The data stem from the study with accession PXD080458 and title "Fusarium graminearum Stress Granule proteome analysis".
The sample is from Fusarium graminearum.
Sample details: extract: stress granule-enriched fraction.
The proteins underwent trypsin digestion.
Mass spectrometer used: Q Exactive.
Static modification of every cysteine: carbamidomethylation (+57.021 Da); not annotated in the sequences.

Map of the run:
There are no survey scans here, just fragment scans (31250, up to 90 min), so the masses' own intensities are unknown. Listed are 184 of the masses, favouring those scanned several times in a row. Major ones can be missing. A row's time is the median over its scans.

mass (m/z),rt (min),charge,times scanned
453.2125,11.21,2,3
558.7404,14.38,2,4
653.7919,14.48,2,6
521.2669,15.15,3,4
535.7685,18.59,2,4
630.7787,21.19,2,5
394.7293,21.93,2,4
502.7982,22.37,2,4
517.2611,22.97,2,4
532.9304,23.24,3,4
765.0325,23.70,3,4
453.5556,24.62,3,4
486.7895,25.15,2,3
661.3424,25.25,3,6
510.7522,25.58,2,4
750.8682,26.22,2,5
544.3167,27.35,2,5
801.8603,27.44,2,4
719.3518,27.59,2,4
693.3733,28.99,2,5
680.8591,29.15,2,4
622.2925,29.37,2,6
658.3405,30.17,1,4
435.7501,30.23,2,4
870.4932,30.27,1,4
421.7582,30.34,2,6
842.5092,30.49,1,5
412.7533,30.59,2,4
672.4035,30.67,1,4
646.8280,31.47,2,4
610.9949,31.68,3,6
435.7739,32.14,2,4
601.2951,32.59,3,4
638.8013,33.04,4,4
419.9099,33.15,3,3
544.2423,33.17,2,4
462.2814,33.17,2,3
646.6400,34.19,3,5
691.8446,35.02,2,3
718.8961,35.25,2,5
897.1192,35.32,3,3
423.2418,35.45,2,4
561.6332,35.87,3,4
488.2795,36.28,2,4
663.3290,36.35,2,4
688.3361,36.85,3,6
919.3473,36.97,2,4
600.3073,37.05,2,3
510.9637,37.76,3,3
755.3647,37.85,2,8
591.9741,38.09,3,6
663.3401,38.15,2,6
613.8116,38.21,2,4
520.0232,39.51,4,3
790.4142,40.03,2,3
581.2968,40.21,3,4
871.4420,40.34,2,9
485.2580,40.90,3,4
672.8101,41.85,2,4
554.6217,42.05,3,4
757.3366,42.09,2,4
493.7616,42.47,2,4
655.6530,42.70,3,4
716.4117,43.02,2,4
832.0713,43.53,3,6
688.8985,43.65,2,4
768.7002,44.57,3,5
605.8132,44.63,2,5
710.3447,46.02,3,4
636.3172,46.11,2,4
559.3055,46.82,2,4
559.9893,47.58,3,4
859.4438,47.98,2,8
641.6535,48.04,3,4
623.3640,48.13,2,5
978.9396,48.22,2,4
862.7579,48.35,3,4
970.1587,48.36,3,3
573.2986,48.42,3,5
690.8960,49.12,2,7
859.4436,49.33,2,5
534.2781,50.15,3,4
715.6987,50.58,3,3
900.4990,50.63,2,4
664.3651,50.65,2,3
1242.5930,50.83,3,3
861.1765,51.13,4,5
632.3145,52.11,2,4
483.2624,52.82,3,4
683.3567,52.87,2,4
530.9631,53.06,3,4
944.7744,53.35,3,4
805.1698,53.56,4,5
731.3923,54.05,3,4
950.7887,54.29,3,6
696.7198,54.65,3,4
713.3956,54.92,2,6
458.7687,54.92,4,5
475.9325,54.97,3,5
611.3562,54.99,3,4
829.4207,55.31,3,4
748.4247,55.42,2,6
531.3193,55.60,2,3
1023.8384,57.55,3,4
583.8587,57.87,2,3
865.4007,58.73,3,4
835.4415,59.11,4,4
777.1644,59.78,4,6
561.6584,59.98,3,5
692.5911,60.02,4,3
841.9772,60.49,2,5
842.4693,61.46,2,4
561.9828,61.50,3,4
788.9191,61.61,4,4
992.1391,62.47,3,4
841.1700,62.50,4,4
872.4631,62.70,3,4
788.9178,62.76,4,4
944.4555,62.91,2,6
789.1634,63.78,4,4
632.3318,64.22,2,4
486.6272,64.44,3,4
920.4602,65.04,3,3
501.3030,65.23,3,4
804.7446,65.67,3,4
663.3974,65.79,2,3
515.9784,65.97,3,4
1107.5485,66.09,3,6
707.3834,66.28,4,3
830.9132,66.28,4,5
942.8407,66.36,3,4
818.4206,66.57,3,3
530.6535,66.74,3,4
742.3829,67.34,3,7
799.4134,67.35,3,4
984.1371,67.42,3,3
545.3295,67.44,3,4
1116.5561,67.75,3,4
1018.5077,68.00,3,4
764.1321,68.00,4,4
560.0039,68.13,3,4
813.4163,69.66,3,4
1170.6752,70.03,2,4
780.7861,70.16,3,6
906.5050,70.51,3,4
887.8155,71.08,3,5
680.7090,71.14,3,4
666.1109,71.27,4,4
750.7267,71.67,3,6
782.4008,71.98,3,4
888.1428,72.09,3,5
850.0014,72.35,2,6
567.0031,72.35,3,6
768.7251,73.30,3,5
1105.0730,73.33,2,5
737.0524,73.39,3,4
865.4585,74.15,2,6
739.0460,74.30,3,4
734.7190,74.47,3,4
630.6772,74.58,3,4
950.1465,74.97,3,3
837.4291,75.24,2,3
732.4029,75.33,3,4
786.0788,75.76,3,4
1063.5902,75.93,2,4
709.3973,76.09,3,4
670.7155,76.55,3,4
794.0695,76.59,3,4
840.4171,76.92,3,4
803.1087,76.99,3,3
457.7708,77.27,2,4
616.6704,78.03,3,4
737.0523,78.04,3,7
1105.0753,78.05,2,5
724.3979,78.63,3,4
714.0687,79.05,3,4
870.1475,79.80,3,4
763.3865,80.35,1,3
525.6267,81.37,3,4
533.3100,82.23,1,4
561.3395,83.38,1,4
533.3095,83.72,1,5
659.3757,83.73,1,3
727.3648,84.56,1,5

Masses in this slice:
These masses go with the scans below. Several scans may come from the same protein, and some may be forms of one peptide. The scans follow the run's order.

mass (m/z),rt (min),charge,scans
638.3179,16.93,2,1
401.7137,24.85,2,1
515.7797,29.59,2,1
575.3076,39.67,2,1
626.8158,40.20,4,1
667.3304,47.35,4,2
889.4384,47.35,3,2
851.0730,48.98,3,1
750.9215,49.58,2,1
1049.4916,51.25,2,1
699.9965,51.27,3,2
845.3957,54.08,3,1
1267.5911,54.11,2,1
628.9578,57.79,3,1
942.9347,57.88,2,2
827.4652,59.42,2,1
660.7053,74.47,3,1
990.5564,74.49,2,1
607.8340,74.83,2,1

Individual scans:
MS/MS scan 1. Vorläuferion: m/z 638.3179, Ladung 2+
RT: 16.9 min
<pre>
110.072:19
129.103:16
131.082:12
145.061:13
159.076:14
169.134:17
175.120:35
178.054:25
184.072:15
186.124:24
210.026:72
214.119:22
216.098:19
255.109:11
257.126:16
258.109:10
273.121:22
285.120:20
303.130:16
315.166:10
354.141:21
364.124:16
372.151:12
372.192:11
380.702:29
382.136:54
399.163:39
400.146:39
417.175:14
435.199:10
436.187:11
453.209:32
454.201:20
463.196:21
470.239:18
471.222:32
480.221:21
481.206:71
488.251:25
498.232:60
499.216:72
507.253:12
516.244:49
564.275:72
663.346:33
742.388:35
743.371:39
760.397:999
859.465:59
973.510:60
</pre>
Peptide call: GSGTNVPVGGSSTR
Confidence in the match: 0.99
Alternative assignments: none
Peak assignments: 760.40 = y8, 564.28 = y6, 499.22 = b6-NH3, 498.23 = b6-H2O, 973.51 = y10, 859.47 = y9, 516.24 = b6, 400.15 = b5-NH3, 743.37 = y8-NH3, 399.16 = b5-H2O, 742.39 = y8-H2O, 175.12 = y1, 663.35 = y7, 380.70 = y8++, 488.25 = a6, 186.12 = NV-CO internal, 273.12 = GTN internal, 214.12 = NV internal, 285.12 = b4-H2O, 216.10 = TN internal, 303.13 = b4, 184.07 = b3-H2O, 417.18 = b5, 159.08 = GT internal, 145.06 = b2, 507.25 = y5, 131.08 = GT-CO internal, 372.19 = y8-NH3++, 255.11 = GTN-H2O internal, 315.17 = TNV internal

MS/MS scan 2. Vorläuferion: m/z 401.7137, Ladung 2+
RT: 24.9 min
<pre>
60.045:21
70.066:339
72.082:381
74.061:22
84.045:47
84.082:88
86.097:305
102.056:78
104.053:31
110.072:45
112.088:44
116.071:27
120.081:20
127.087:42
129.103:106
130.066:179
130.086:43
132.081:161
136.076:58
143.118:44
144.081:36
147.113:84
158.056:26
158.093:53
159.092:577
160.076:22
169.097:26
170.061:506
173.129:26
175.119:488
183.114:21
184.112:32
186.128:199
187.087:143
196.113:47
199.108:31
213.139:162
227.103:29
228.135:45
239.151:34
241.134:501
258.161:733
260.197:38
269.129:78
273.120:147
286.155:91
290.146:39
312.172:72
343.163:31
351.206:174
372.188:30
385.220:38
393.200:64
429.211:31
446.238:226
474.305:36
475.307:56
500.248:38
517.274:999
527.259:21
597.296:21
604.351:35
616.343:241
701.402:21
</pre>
Peptide call: WVAGVDR
Confidence in the match: 0.99
Alternative assignments: none
Peak assignments: 517.27 = y5, 258.16 = a2, 159.09 = Imm-W, 175.12 = y1, 72.08 = Imm-V, 616.34 = y6, 446.24 = y4, 273.12 = y2-NH3, 286.16 = b2, 393.20 = precursor-NH3++, 158.09 = y1-NH3, 228.14 = VAG internal, 112.09 = Imm-R-NH3, 290.15 = y2, 500.25 = y5-NH3, 429.21 = y4-NH3, 343.16 = AGVD internal, 372.19 = y3-NH3

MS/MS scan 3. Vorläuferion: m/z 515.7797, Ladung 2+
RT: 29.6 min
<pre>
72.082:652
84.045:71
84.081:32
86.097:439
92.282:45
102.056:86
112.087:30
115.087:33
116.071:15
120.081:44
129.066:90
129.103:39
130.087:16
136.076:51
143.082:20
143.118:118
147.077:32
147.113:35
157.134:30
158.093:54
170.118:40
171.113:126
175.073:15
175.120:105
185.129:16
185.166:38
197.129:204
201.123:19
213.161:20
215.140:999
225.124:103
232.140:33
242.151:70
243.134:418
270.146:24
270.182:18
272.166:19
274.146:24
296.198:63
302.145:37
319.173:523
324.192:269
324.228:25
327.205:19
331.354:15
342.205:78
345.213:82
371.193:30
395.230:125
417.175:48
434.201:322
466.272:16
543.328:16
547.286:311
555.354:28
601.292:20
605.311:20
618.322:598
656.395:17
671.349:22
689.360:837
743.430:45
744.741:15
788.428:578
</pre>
Peptide call: EIVAAIDSGR
Confidence in the match: 0.99
Alternative assignments: none
Peak assignments: 215.14 = a2, 689.36 = y7, 72.08 = Imm-V, 618.32 = y6, 788.43 = y8, 319.17 = y3, 86.10 = Imm-L/I, 243.13 = b2, 434.20 = y4, 547.29 = y5, 324.19 = b3-H2O, 171.11 = VA internal, 395.23 = b4-H2O, 143.12 = VA-CO internal, 175.12 = y1, 225.12 = b2-H2O, 102.06 = a1, 342.21 = b3, 84.05 = Imm-E-H2O, 242.15 = VAA internal, 158.09 = y1-NH3, 417.18 = y4-NH3, 185.17 = IV-CO internal, 302.15 = y3-NH3, 232.14 = y2, 115.09 = AA-CO internal, 157.13 = AI-CO internal, 371.19 = AAID internal, 112.09 = Imm-R-NH3, 274.15 = y5++, 671.35 = y7-H2O, 601.29 = y6-NH3, 143.08 = AA internal, 213.16 = IV internal, 185.13 = AI internal, 466.27 = b5-H2O

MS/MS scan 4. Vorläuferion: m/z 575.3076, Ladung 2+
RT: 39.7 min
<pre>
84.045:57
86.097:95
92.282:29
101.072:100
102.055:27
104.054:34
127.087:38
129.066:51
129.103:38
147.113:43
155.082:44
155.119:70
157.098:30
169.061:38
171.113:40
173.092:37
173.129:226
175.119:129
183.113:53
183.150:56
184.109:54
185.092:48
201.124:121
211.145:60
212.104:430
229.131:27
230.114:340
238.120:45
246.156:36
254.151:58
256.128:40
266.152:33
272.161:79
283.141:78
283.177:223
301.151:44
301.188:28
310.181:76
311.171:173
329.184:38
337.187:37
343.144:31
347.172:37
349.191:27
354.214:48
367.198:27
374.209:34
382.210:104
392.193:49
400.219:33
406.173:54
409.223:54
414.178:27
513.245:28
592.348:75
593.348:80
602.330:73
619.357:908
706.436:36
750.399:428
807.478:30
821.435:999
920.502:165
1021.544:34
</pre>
Peptide call: GATVAMPLYAR
Confidence in the match: 0.99
Alternative assignments: none
Peak assignments: 821.44 = y7, 619.36 = y5, 212.10 = b3-H2O, 750.40 = y6, 230.11 = b3, 173.13 = TV-CO internal, 311.17 = b4-H2O, 920.50 = y8, 175.12 = y1, 201.12 = TV internal, 382.21 = b5-H2O, 101.07 = a2, 86.10 = Imm-L/I, 272.16 = ATV internal, 310.18 = y5++, 602.33 = y5-NH3, 211.15 = PL internal, 254.15 = ATV-H2O internal, 183.15 = PL-CO internal, 409.22 = y3, 183.11 = TV-H2O internal, 129.07 = b2, 392.19 = y3-NH3, 155.08 = AT-H2O internal, 171.11 = VA internal, 329.18 = b4, 173.09 = AT internal, 246.16 = y2, 374.21 = PLY internal, 104.05 = Imm-M, 1021.54 = y9, 400.22 = b5, 513.25 = b6-H2O, 301.19 = a4, 229.13 = y2-NH3

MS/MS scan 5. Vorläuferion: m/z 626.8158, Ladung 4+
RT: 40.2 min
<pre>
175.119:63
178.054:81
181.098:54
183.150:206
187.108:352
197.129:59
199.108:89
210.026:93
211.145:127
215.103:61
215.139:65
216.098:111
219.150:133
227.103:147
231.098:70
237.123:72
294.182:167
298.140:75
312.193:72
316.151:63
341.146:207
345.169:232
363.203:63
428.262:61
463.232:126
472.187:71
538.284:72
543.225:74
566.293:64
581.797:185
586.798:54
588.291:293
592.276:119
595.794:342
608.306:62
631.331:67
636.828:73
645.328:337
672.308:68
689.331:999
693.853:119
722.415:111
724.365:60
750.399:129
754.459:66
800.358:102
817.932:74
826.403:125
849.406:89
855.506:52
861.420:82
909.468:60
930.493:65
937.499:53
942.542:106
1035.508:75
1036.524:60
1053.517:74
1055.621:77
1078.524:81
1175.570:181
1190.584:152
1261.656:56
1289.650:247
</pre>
Peptide call: DVTIHTLESGHVPITSQPENMAK
Confidence in the match: 0.99
Alternative assignments: none
Peak assignments: 689.33 = y6, 187.11 = a2, 595.79 = b11++, 645.33 = b12++, 1289.65 = b12, 345.17 = y6++, 341.15 = PEN internal, 183.15 = PI-CO internal, 294.18 = PIT-H2O internal, 1190.58 = b11, 227.10 = PE internal, 750.40 = b14++, 211.15 = PI internal, 463.23 = y4, 592.28 = y5, 693.85 = b13++, 216.10 = SQ internal, 800.36 = y7-NH3, 199.11 = PE-CO internal, 1078.52 = b20++, 298.14 = b3-H2O, 1035.51 = b10-H2O, 543.23 = PENMA internal, 1053.52 = b10, 312.19 = PIT internal, 472.19 = PENM internal, 672.31 = y6-NH3, 215.14 = TI internal, 566.29 = b5, 316.15 = b3, 608.31 = y11++, 215.10 = b2, 909.47 = b8, 197.13 = VP internal, 1261.66 = a12

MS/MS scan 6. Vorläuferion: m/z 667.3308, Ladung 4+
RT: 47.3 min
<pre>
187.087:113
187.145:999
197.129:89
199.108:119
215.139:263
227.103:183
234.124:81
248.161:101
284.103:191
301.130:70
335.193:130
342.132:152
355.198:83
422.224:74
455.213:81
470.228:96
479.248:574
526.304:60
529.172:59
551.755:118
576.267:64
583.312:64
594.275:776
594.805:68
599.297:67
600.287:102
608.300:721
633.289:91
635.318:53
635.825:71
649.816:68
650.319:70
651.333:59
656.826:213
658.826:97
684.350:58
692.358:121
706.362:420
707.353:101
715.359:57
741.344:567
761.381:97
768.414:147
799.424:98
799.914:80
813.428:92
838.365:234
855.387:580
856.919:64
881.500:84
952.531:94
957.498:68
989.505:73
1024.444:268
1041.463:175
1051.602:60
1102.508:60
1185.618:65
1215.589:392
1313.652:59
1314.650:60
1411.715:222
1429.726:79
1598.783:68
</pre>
Peptide call: TLPEKDYKPEDLPVWNFDGSSTK
Confidence in the match: 0.99
Alternative assignments: none
Peak assignments: 187.15 = a2, 594.28 = y6, 855.39 = y8, 479.25 = y5, 741.34 = y7, 706.36 = b12-H2O++, 1024.44 = y9-NH3, 215.14 = b2, 838.37 = y8-NH3, 1411.72 = b12-H2O, 227.10 = PE internal, 1041.46 = y9, 342.13 = PED internal, 335.19 = y3, 199.11 = PE-CO internal, 248.16 = y2, 658.83 = b11++, 761.38 = PEKDYK internal, 470.23 = PEKD internal, 813.43 = b14++, 633.29 = PEKDY internal, 197.13 = b2-H2O, 355.20 = PEK internal, 455.21 = PEDL internal, 1429.73 = b12, 422.22 = y4, 301.13 = WN internal, 650.32 = b11-H2O++ M+1, 957.50 = b8-H2O, 649.82 = b11-H2O++, 576.27 = y6-H2O, 651.33 = PEDLPV internal

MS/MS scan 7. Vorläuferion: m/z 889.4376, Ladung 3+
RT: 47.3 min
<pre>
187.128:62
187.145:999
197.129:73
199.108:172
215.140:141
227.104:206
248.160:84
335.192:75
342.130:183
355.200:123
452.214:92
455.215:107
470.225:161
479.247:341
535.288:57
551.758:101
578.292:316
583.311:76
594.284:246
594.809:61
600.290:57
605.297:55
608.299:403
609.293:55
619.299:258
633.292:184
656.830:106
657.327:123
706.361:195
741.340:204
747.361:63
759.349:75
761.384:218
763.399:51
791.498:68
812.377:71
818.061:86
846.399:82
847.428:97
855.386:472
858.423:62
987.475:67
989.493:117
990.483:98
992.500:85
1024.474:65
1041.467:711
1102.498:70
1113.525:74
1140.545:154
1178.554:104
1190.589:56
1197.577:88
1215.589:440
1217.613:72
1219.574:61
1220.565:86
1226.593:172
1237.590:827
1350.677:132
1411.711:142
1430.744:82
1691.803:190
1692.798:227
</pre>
Same neutral mass as scan 6, at another charge and at about the same time. Recurring here: scan 6's b2, y2, y3, y5, y6, y7, y8 and y9.
Peptide call: TLPEKDYKPEDLPVWNFDGSSTK
Confidence in the match: 0.99
Alternative assignments: none
Peak assignments: 187.15 = a2, 1237.59 = y11, 1041.47 = y9, 855.39 = y8, 479.25 = y5, 619.30 = y11++, 594.28 = y6, 1692.80 = y15 M+1, 761.38 = PEKDYK internal, 227.10 = PE internal, 741.34 = y7, 706.36 = b12-H2O++, 1691.80 = y15, 633.29 = PEKDY internal, 342.13 = PED internal, 1226.59 = y21++, 199.11 = PE-CO internal, 470.23 = PEKD internal, 1140.55 = y10, 1411.71 = b12-H2O, 215.14 = b2, 1350.68 = y12, 355.20 = PEK internal, 455.22 = PEDL internal, 847.43 = b7, 818.06 = y21+++, 1220.57 = y11-NH3, 248.16 = y2, 846.40 = y15++, 759.35 = PVWNFD internal, 335.19 = y3, 1113.53 = y19++, 197.13 = b2-H2O, 1219.57 = y11-H2O, 535.29 = KDYK internal

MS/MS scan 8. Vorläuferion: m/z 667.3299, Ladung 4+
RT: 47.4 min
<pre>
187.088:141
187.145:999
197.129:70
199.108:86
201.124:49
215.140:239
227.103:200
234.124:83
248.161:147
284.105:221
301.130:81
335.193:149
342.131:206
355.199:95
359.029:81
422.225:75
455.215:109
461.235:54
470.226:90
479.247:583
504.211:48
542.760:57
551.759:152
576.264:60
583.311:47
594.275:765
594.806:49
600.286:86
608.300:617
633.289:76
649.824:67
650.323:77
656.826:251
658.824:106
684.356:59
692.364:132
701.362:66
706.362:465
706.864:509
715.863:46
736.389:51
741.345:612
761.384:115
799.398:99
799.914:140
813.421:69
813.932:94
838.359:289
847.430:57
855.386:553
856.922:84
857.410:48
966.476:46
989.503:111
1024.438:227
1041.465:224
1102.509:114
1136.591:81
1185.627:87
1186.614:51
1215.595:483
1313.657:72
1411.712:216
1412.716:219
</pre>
Same neutral mass as scan 7, in a different charge state and at about the same time. Recurring here: that scan's b7, y2, y3, y5, y6, y7, y8 and y9.
Peptide call: TLPEKDYKPEDLPVWNFDGSSTK
Confidence in the match: 0.99
Alternative assignments: none
Peak assignments: 187.15 = a2, 594.28 = y6, 741.35 = y7, 479.25 = y5, 855.39 = y8, 706.86 = b12-H2O++ M+1, 706.36 = b12-H2O++, 838.36 = y8-NH3, 215.14 = b2, 1024.44 = y9-NH3, 1041.47 = y9, 1412.72 = b12-H2O M+1, 1411.71 = b12-H2O, 342.13 = PED internal, 227.10 = PE internal, 335.19 = y3, 248.16 = y2, 761.38 = PEKDYK internal, 455.22 = PEDL internal, 658.82 = b11++, 355.20 = PEK internal, 470.23 = PEKD internal, 199.11 = PE-CO internal, 301.13 = WN internal, 650.32 = b11-H2O++ M+1, 633.29 = PEKDY internal, 422.23 = y4, 197.13 = b2-H2O, 813.42 = b14++, 649.82 = b11-H2O++, 576.26 = y6-H2O, 684.36 = b6, 847.43 = b7, 461.24 = y5-H2O

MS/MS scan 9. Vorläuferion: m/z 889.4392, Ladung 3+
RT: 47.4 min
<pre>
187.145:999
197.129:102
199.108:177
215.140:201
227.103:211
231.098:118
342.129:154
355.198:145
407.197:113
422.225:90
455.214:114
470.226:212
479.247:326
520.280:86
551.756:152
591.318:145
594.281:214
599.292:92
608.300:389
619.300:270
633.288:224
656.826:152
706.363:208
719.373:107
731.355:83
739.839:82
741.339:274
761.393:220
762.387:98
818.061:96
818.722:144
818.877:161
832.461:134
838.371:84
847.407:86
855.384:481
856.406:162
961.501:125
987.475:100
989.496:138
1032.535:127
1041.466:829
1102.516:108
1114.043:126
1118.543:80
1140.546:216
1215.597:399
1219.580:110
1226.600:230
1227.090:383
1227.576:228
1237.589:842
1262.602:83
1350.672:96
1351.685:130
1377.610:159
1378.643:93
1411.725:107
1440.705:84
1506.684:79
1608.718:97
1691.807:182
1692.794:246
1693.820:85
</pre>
The same neutral mass as scan 6, in a different charge state and at about the same time. The peaks in common include that scan's b2, y4, y5, y6, y7, y8 and y9.
Peptide call: TLPEKDYKPEDLPVWNFDGSSTK
Confidence in the match: 0.99
Alternative assignments: none
Peak assignments: 187.15 = a2, 1237.59 = y11, 1041.47 = y9, 855.38 = y8, 479.25 = y5, 741.34 = y7, 619.30 = y11++, 1226.60 = y21++, 633.29 = PEKDY internal, 1140.55 = y10, 594.28 = y6, 470.23 = PEKD internal, 227.10 = PE internal, 706.36 = b12-H2O++, 215.14 = b2, 1691.81 = y15, 199.11 = PE-CO internal, 342.13 = PED internal, 355.20 = PEK internal, 1351.69 = y12 M+1, 1114.04 = b19-H2O++, 455.21 = PEDL internal, 1219.58 = y11-H2O, 1411.73 = b12-H2O, 197.13 = b2-H2O, 818.06 = y21+++, 1350.67 = y12, 422.23 = y4, 847.41 = b7, 838.37 = y8-NH3

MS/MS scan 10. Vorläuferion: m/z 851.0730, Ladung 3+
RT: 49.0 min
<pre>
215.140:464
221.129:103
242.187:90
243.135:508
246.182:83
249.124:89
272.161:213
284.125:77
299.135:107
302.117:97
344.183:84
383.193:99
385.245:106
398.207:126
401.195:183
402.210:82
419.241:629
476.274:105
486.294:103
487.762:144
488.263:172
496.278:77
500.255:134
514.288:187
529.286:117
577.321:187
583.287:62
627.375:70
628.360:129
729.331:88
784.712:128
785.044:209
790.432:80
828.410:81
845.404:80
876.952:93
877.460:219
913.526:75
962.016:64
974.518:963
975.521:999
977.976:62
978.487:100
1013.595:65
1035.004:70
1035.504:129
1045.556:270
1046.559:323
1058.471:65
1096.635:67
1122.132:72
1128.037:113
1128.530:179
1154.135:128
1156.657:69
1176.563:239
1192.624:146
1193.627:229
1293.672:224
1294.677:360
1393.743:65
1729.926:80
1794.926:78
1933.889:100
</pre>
Peptide call: QAPGENSDVYLRPCAVYPDPFR
Confidence in the match: 0.90
Alternative assignments: none
Peak assignments: 419.24 = y3, 1176.56 = y20++, 785.04 = y20+++ M+1, 1128.53 = y19++ M+1, 1035.50 = y17++ M+1, 784.71 = y20+++, 1128.04 = y19++, 978.49 = y16++ M+1, 876.95 = y14++, 845.40 = precursor-NH3+++, 1035.00 = y17++, 1058.47 = b19-NH3++, 977.98 = y16++
Probably mixed in: IETGIIKPGM(ox)VVTFAPSNVTTEVK (3+, m/z 849.80): 243.14 = b2, 246.18 = y2, 344.18 = b3, 476.27 = y4, 514.29 = b5, 577.32 = y5, 627.38 = b6, 790.43 = y7, 974.52 = y9, 1045.56 = y10, 1192.62 = y11, 1293.67 = y12

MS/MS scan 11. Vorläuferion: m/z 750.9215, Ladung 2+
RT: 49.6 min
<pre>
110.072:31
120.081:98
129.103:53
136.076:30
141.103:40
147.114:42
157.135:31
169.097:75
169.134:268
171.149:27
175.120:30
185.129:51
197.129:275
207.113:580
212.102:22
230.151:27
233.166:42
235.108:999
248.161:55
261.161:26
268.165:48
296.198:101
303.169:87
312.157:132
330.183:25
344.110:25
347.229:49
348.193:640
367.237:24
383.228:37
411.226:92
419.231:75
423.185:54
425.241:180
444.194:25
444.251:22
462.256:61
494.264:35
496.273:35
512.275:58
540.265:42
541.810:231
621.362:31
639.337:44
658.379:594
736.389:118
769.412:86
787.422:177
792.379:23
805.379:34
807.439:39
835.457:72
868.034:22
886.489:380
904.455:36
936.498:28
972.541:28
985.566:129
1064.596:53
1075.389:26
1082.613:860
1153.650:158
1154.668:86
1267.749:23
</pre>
Peptide call: SFIAPVVEPVDVTK
Confidence in the match: 0.99
Alternative assignments: none
Peak assignments: 235.11 = b2, 1082.61 = y10, 348.19 = b3, 658.38 = y6, 207.11 = a2, 886.49 = y8, 197.13 = PV internal, 169.13 = PV-CO internal, 541.81 = y10++, 425.24 = PVVE internal, 787.42 = y7, 1153.65 = y11, 312.16 = PVD internal, 985.57 = y9, 296.20 = PVV internal, 120.08 = Imm-F, 411.23 = PVDV internal, 769.41 = y7-H2O, 169.10 = AP internal, 419.23 = b4, 462.26 = y4, 512.28 = PVDVT internal, 248.16 = y2, 1064.60 = y10-H2O, 129.10 = y1-H2O, 185.13 = IA internal, 347.23 = y3, 268.17 = APV internal, 147.11 = y1, 233.17 = FI-CO internal, 141.10 = AP-CO internal, 157.14 = IA-CO internal, 621.36 = PVVEPV internal, 230.15 = y2-H2O, 261.16 = FI internal, 330.18 = b3-H2O, 367.24 = APVV internal, 444.25 = y4-H2O

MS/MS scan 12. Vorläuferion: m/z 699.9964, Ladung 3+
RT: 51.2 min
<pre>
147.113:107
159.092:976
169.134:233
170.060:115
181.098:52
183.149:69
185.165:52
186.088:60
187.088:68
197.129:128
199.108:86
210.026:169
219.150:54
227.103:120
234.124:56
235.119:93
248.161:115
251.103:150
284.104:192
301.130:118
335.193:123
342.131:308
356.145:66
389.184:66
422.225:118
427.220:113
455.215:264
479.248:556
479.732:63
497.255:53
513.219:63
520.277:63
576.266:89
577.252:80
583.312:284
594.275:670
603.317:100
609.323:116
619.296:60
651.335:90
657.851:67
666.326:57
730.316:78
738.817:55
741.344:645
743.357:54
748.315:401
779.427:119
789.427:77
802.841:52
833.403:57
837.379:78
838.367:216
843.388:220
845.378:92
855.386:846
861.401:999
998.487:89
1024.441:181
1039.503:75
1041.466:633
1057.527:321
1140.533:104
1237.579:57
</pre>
Relative to scan 8, this peptide measures about 568.32 Da lighter. Shared peaks include scan 8's y2, y3, y4, y5, y6, y7, y8 and y9.
Peptide call: DYKPEDLPVWNFDGSSTK
Confidence in the match: 0.99
Alternative assignments: none
Peak assignments: 861.40 = b7, 855.39 = y8, 594.28 = y6, 741.34 = y7, 1041.47 = y9, 479.25 = y5, 748.32 = b6, 1057.53 = b9, 342.13 = PED internal, 455.22 = PEDL internal, 169.13 = PV-CO internal, 843.39 = b7-H2O, 838.37 = y8-NH3, 1024.44 = y9-NH3, 251.10 = a2, 197.13 = PV internal, 335.19 = y3, 227.10 = PE internal, 301.13 = WN internal, 422.23 = y4, 248.16 = y2, 147.11 = y1, 1140.53 = y10, 651.34 = PEDLPV internal, 576.27 = y6-H2O, 199.11 = PE-CO internal, 577.25 = y6-NH3, 837.38 = y8-H2O, 1039.50 = b9-H2O, 389.18 = b3-H2O, 479.73 = b8++, 619.30 = y11++, 1237.58 = y11, 833.40 = a7, 497.26 = PVWN internal

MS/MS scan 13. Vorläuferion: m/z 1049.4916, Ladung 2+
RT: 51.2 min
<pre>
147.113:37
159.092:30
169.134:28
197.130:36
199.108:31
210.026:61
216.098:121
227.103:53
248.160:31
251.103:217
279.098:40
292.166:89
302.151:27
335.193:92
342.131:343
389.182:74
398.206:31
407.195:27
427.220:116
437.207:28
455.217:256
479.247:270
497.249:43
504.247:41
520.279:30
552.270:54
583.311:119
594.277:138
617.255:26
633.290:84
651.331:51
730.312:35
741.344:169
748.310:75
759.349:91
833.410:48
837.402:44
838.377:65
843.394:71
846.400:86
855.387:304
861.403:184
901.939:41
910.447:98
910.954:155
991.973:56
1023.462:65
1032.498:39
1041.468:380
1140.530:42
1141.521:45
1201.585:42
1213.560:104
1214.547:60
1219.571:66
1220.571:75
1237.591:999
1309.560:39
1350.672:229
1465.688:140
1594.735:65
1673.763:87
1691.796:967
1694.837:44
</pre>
Same neutral mass as scan 12, in a different charge state and at about the same time. Recurring here: scan 12's y3, y5, y6, y7, y8, y9, y10 and y11.
Peptide call: DYKPEDLPVWNFDGSSTK
Confidence in the match: 0.99
Alternative assignments: none
Peak assignments: 1237.59 = y11, 1691.80 = y15, 1041.47 = y9, 342.13 = PED internal, 855.39 = y8, 479.25 = y5, 455.22 = PEDL internal, 1350.67 = y12, 251.10 = a2, 861.40 = b7, 741.34 = y7, 910.95 = y16++ M+1, 1465.69 = y13, 594.28 = y6, 910.45 = y16++, 335.19 = y3, 759.35 = PVWNFD internal, 292.17 = YK internal, 846.40 = y15++, 633.29 = b5, 1220.57 = y11-NH3, 748.31 = b6, 389.18 = b3-H2O, 843.39 = b7-H2O, 1219.57 = y11-H2O, 1594.74 = y14, 1023.46 = y9-H2O, 991.97 = y17++, 552.27 = PEDLP internal, 227.10 = PE internal, 833.41 = a7, 837.40 = y15-H2O++, 497.25 = PVWN internal, 1140.53 = y10, 504.25 = b4, 901.94 = y16-NH3++, 279.10 = b2, 147.11 = y1, 197.13 = PV internal, 730.31 = b6-H2O, 199.11 = PE-CO internal, 248.16 = y2, 159.09 = Imm-W, 169.13 = PV-CO internal, 407.20 = b3

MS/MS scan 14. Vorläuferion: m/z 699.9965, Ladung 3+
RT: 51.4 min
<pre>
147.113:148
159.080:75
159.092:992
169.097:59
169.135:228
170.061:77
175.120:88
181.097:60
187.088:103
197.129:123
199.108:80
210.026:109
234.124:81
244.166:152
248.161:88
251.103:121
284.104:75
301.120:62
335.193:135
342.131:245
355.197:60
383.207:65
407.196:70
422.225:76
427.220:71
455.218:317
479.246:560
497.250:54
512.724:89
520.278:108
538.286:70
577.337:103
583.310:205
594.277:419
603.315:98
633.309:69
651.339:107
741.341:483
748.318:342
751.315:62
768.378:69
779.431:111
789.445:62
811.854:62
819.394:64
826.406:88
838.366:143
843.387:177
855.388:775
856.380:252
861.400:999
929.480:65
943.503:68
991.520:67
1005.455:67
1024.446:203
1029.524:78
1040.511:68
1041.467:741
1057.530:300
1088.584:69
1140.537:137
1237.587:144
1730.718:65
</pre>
The same precursor as scan 12 and at about the same time. Shared peaks include that scan's y4, y5, y6, y7, y8, y9, y10 and y11.
Peptide call: DYKPEDLPVWNFDGSSTK
Confidence in the match: 0.99
Alternative assignments: none
Peak assignments: 861.40 = b7, 159.09 = y3-H2O++, 855.39 = y8, 1041.47 = y9, 479.25 = y5, 741.34 = y7, 594.28 = y6, 748.32 = b6, 455.22 = PEDL internal, 1057.53 = b9, 342.13 = PED internal, 169.14 = PV-CO internal, 1024.45 = y9-NH3, 843.39 = b7-H2O, 147.11 = y1, 1237.59 = y11, 838.37 = y8-NH3, 1140.54 = y10, 335.19 = y3, 197.13 = PV internal, 251.10 = a2, 651.34 = PEDLPV internal, 512.72 = y9-NH3++, 248.16 = y2, 1029.52 = a9, 422.23 = y4, 407.20 = b3, 383.21 = PVW internal, 355.20 = KPE internal, 497.25 = PVWN internal

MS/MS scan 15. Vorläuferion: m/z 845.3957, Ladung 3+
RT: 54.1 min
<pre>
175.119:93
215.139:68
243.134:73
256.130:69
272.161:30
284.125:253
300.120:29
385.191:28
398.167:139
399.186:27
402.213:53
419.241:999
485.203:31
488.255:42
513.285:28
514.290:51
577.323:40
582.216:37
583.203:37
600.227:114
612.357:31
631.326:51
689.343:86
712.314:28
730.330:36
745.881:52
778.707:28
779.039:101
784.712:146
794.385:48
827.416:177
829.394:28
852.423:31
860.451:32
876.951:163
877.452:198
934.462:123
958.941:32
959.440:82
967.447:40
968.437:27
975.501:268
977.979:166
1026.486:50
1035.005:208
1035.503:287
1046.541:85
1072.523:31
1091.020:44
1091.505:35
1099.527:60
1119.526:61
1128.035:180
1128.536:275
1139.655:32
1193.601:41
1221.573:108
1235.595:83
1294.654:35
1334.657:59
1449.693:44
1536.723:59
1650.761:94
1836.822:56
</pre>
Relative to scan 10, the neutral mass is about 17.03 Da lighter. The peaks in common include scan 10's y3, y14++, y16++, y17++, y19++ and y20+++.
Peptide call: (pyro)-QAPGENSDVYLRPCAVYPDPFR
Confidence in the match: 0.99
Alternative assignments: none
Peak assignments: 419.24 = y3, 1035.50 = y17++ M+1, 1128.54 = y19++ M+1, 284.13 = PGE internal, 1035.01 = y17++, 877.45 = y14++ M+1, 1128.04 = y19++, 827.42 = y13++, 977.98 = y16++, 876.95 = y14++, 784.71 = y20+++, 398.17 = PGEN internal, 934.46 = y15++, 600.23 = PGENSD internal, 1221.57 = y10, 175.12 = y1, 689.34 = y11++, 1119.53 = y19-NH3++, 1099.53 = y18++, 402.21 = y3-NH3, 745.88 = y12++, 631.33 = y5, 1026.49 = y17-NH3++, 794.39 = y6, 1091.02 = y18-NH3++, 485.20 = PGENS internal

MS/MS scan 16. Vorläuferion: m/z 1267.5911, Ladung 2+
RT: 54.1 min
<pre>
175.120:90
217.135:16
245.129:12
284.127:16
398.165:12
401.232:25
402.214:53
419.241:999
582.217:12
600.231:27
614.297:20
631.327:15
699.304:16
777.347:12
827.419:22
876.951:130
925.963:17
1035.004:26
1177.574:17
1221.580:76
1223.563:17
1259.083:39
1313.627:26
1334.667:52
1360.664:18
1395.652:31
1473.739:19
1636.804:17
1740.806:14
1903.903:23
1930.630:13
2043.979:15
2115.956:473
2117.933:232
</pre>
Same neutral mass as scan 15, in a different charge state and at about the same time. Shared peaks include scan 15's y1, y3, y5, y10, y13++, y14++ and y17++.
Peptide call: (pyro)-QAPGENSDVYLRPCAVYPDPFR
Confidence in the match: 0.90
Alternative assignments: none
Peak assignments: 419.24 = y3, 2115.96 = b19, 876.95 = y14++, 175.12 = y1, 1221.58 = y10, 402.21 = y3-NH3, 1259.08 = precursor-NH3++, 600.23 = PGENSD internal, 1035.00 = y17++, 1313.63 = b12, 401.23 = y3-H2O, 827.42 = y13++, 614.30 = y5-NH3, 1473.74 = y12-NH3, 1360.66 = y11-NH3, 1636.80 = y13-NH3, 925.96 = y15-NH3++, 217.14 = PF-CO internal, 284.13 = PGE internal, 631.33 = y5, 1740.81 = b16, 245.13 = PF internal

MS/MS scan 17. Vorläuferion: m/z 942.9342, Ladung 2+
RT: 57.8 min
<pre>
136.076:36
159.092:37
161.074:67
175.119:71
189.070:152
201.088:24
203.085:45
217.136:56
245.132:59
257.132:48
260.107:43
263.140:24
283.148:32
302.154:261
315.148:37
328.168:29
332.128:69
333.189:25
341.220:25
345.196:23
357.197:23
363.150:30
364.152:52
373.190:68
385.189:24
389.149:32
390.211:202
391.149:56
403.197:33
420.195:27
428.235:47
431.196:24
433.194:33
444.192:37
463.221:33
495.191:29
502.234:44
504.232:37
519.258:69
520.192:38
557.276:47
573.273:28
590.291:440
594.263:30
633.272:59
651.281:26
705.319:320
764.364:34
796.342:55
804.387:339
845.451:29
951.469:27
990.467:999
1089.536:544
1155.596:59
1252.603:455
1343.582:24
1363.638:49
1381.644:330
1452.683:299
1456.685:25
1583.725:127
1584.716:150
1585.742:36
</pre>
Peptide call: GMIMAEYVWVDAEGGTR
Confidence in the match: 0.99
Alternative assignments: none
Peak assignments: 990.47 = y9, 1089.54 = y10, 1252.60 = y11, 590.29 = y6, 804.39 = y8, 1381.64 = y12, 705.32 = y7, 1452.68 = y13, 302.15 = b3, 390.21 = y4, 189.07 = b2, 1584.72 = y14 M+1, 1583.73 = y14, 175.12 = y1, 332.13 = MAE internal, 519.26 = y5, 161.07 = a2, 245.13 = MI internal, 633.27 = b6, 217.14 = MI-CO internal, 796.34 = b7, 364.15 = AEY internal, 1363.64 = y12-H2O, 203.09 = MA internal, 159.09 = Imm-W, 504.23 = b5, 136.08 = Imm-Y, 463.22 = AEYV internal, 433.19 = b4, 495.19 = MAEY internal, 333.19 = y3, 201.09 = AE internal, 263.14 = YV internal

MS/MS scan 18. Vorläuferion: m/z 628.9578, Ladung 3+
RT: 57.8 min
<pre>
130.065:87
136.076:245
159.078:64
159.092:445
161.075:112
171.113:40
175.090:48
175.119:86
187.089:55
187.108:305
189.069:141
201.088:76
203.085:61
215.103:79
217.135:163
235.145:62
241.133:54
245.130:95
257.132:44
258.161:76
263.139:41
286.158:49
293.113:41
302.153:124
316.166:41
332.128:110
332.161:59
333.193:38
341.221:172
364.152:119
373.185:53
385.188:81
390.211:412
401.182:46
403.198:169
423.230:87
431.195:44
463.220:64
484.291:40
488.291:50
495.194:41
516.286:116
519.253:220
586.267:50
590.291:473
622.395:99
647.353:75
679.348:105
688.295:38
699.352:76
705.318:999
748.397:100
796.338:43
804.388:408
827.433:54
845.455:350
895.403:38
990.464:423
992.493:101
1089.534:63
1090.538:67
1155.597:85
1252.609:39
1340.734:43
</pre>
Same neutral mass as scan 17, in a different charge state and at about the same time. Shared peaks include that scan's y4, y5, y6, y7, y8, y9, y10 and y11.
Peptide call: GMIMAEYVWVDAEGGTR
Confidence in the match: 0.99
Alternative assignments: none
Peak assignments: 705.32 = y7, 590.29 = y6, 159.09 = Imm-W, 990.46 = y9, 390.21 = y4, 804.39 = y8, 187.11 = VD-CO internal, 136.08 = Imm-Y, 519.25 = y5, 217.14 = MI-CO internal, 189.07 = b2, 302.15 = b3, 364.15 = AEY internal, 161.08 = a2, 332.13 = MAE internal, 245.13 = MI internal, 175.12 = y1, 215.10 = VD internal, 201.09 = AE internal, 258.16 = VW-CO internal, 1090.54 = y10 M+1, 463.22 = AEYV internal, 159.08 = GT internal, 1089.53 = y10, 235.15 = YV-CO internal, 203.09 = MA internal, 373.19 = y4-NH3, 286.16 = VW internal, 175.09 = MA-CO internal, 401.18 = WVD internal, 796.34 = b7, 263.14 = YV internal, 495.19 = MAEY internal, 293.11 = EY internal, 1252.61 = y11, 333.19 = y3, 688.30 = y7-NH3, 895.40 = b8

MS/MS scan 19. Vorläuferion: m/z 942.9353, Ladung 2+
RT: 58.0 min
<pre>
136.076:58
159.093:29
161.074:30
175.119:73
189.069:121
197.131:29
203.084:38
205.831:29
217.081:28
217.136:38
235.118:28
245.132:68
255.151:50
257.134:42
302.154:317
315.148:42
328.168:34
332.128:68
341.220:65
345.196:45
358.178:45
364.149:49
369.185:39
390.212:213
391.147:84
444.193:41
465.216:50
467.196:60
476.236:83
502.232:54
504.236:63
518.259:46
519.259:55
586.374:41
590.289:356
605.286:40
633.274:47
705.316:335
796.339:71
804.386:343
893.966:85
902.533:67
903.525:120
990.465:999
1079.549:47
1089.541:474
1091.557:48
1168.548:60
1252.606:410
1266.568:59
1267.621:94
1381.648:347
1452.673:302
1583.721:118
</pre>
The same precursor as scan 17 and at about the same time. Shared peaks include that scan's y7, y8, y9, y10, y11, y12, y13 and y14.
Peptide call: GMIMAEYVWVDAEGGTR
Confidence in the match: 0.99
Alternative assignments: none
Peak assignments: 990.47 = y9, 1089.54 = y10, 1252.61 = y11, 590.29 = y6, 1381.65 = y12, 804.39 = y8, 705.32 = y7, 302.15 = b3, 1452.67 = y13, 390.21 = y4, 189.07 = b2, 1583.72 = y14, 476.24 = a5, 175.12 = y1, 796.34 = b7, 332.13 = MAE internal, 245.13 = MI internal, 504.24 = b5, 136.08 = Imm-Y, 519.26 = y5, 502.23 = y5-NH3, 364.15 = AEY internal, 633.27 = b6, 217.14 = MI-CO internal, 203.08 = MA internal, 161.07 = a2, 159.09 = Imm-W

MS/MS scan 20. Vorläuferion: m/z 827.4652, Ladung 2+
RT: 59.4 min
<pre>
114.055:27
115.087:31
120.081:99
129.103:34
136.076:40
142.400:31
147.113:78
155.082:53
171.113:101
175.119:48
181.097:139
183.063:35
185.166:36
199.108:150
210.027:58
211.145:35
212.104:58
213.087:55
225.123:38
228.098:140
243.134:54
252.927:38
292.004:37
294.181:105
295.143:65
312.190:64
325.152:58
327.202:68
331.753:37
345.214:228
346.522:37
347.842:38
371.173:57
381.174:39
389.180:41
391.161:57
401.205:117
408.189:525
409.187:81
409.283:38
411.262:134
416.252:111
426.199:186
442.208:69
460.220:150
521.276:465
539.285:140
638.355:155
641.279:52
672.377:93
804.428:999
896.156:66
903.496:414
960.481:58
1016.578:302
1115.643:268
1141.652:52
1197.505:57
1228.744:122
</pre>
Peptide call: (ac)-ANPTLVIVPGSFAPTK
Confidence in the match: 0.99
Alternative assignments: none
Peak assignments: 804.43 = y8, 408.19 = b4-H2O, 521.28 = b5-H2O, 903.50 = y9, 1016.58 = y10, 1115.64 = y11, 345.21 = y3, 426.20 = b4, 638.36 = b6, 460.22 = PGSFA internal, 199.11 = PT internal, 228.10 = b2, 539.29 = b5, 181.10 = PT-H2O internal, 411.26 = PTLV internal, 1228.74 = y12, 416.25 = y4, 294.18 = PTL-H2O internal, 171.11 = PT-CO internal, 120.08 = Imm-F, 147.11 = y1, 327.20 = y3-H2O, 312.19 = PTL internal, 325.15 = b3, 212.10 = NP internal, 155.08 = PG internal, 389.18 = PGSF internal, 409.28 = VIVP internal, 129.10 = y1-H2O, 114.06 = b1

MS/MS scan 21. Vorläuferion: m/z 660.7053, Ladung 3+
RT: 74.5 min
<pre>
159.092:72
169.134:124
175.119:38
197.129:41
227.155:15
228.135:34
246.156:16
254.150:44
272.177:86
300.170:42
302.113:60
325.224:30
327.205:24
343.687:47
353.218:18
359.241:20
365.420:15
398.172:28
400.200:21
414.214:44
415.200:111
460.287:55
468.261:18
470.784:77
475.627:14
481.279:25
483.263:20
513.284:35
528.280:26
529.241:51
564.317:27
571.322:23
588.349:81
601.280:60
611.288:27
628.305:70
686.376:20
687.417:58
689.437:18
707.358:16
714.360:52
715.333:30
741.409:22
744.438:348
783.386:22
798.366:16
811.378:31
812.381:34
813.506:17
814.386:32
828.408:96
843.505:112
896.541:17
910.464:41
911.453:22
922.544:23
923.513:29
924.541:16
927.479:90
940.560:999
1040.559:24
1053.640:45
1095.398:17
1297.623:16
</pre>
Peptide call: WIDWINVLPVGVQTIAR
Confidence in the match: 0.99
Alternative assignments: none
Peak assignments: 940.56 = y9, 744.44 = y7, 169.13 = PV-CO internal, 843.51 = y8, 415.20 = b3, 828.41 = b6, 927.48 = b7, 272.18 = a2, 588.35 = y5, 470.78 = y9++, 159.09 = Imm-W, 601.28 = b4, 302.11 = DW internal, 687.42 = y6, 460.29 = y4, 714.36 = b5, 529.24 = DWIN internal, 1053.64 = y10, 414.21 = WIN internal, 254.15 = PVG internal, 300.17 = b2, 197.13 = PV internal, 175.12 = y1, 513.28 = WINV internal, 228.14 = IN internal, 811.38 = b6-NH3, 528.28 = IDWI internal, 481.28 = PVGVQ internal, 327.21 = INV internal, 1040.56 = b8, 922.54 = y9-H2O, 571.32 = y5-NH3, 359.24 = y3, 353.22 = PVGV internal, 246.16 = y2

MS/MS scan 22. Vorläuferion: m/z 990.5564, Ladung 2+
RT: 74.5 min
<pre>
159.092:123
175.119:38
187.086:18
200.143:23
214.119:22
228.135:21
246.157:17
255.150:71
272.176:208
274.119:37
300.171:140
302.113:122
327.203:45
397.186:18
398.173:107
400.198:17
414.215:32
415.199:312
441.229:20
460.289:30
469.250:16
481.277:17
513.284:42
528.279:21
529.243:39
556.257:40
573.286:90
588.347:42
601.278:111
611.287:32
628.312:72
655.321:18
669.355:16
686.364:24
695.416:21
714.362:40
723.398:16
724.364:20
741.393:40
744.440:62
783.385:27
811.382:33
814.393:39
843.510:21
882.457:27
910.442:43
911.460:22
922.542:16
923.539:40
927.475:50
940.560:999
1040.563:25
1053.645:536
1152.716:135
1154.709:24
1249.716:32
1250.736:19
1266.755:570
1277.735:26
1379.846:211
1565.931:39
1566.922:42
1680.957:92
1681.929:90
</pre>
The same neutral mass as scan 21, at another charge and at about the same time. Shared peaks include scan 21's y1, y2, y4, y5, y7, y8, y9 and y10.
Peptide call: WIDWINVLPVGVQTIAR
Confidence in the match: 0.99
Alternative assignments: none
Peak assignments: 940.56 = y9, 1266.76 = y12, 1053.65 = y10, 415.20 = b3, 1379.85 = y13, 272.18 = a2, 300.17 = b2, 1152.72 = y11, 159.09 = Imm-W, 302.11 = DW internal, 601.28 = b4, 1680.96 = y15, 573.29 = a4, 744.44 = y7, 927.48 = b7, 327.20 = INV internal, 910.44 = b7-NH3, 588.35 = y5, 1566.92 = y14 M+1, 513.28 = WINV internal, 714.36 = b5, 923.54 = y9-NH3, 529.24 = DWIN internal, 1565.93 = y14, 175.12 = y1, 274.12 = DW-CO internal, 811.38 = b6-NH3, 414.22 = WIN internal, 460.29 = y4, 1040.56 = b8, 686.36 = a5, 214.12 = NV internal, 843.51 = y8, 228.14 = IN internal, 397.19 = b3-H2O, 246.16 = y2, 481.28 = PVGVQ internal, 922.54 = y9-H2O

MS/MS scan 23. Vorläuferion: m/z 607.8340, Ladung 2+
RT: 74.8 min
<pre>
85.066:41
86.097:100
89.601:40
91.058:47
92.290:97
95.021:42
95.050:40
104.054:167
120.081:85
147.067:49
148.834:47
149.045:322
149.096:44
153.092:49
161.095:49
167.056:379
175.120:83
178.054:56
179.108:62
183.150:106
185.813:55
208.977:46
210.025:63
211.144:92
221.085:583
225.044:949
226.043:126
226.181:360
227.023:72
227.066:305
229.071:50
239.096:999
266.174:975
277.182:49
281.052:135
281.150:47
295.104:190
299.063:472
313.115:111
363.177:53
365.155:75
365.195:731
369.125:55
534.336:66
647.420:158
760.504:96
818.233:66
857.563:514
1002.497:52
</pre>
Peptide call: unassigned

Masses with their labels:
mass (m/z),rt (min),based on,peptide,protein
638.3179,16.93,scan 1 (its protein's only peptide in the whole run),GSGTNVPVGGSSTR,GATA-type domain-containing protein (A0A2H3FL20) (rests on one peptide)
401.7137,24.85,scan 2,WVAGVDR,Ketoreductase domain-containing protein (A0A2H3FUH8)
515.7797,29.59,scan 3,EIVAAIDSGR,Ketoreductase domain-containing protein (A0A2H3FUH8)
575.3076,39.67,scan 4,GATVAMPLYAR,Ketoreductase domain-containing protein (A0A2H3FUH8)
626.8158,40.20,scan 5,DVTIHTLESGHVPITSQPENMAK,AB hydrolase-1 domain-containing protein (A0A2H3GUQ5)
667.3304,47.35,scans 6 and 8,TLPEKDYKPEDLPVWNFDGSSTK,Glutamine synthetase (A0A2H3FFJ6)
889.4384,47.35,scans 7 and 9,TLPEKDYKPEDLPVWNFDGSSTK,Glutamine synthetase (A0A2H3FFJ6)
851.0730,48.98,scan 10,QAPGENSDVYLRPCAVYPDPFR,Glutamine synthetase (A0A2H3FFJ6)
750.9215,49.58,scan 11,SFIAPVVEPVDVTK,Ketoreductase domain-containing protein (A0A2H3FUH8)
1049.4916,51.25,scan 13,DYKPEDLPVWNFDGSSTK,Glutamine synthetase (A0A2H3FFJ6)
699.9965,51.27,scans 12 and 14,DYKPEDLPVWNFDGSSTK,Glutamine synthetase (A0A2H3FFJ6)
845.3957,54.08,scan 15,(pyro)-QAPGENSDVYLRPCAVYPDPFR,Glutamine synthetase (A0A2H3FFJ6)
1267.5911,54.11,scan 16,(pyro)-QAPGENSDVYLRPCAVYPDPFR,Glutamine synthetase (A0A2H3FFJ6)
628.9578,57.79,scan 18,GMIMAEYVWVDAEGGTR,Glutamine synthetase (A0A2H3FFJ6)
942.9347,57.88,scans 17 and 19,GMIMAEYVWVDAEGGTR,Glutamine synthetase (A0A2H3FFJ6)
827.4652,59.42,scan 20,(ac)-ANPTLVIVPGSFAPTK,AB hydrolase-1 domain-containing protein (A0A2H3GUQ5)
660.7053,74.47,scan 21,WIDWINVLPVGVQTIAR,Ketoreductase domain-containing protein (A0A2H3FUH8)
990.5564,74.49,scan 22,WIDWINVLPVGVQTIAR,Ketoreductase domain-containing protein (A0A2H3FUH8)
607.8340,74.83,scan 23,not assigned,-

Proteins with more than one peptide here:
- Scans 2, 3, 4, 11, 21 and 22: 5 peptides of Ketoreductase domain-containing protein (FUG_LOCUS289683, A0A2H3FUH8, Gibberella zeae). These scans cover residues 281-339 of its 353 residues.
- Scans 5 and 20: 2 peptides of AB hydrolase-1 domain-containing protein (FUG_LOCUS397483, A0A2H3GUQ5, Gibberella zeae). These scans cover residues 2-17 and 221-243 of its 251 residues.
- Scans 6, 7, 8, 9, 10, 12, 13, 14, 15, 16, 17, 18 and 19: 4 peptides of Glutamine synthetase (FUG_LOCUS35025, A0A2H3FFJ6, Gibberella zeae). These scans cover residues 22-38 and 43-87 of its 354 residues.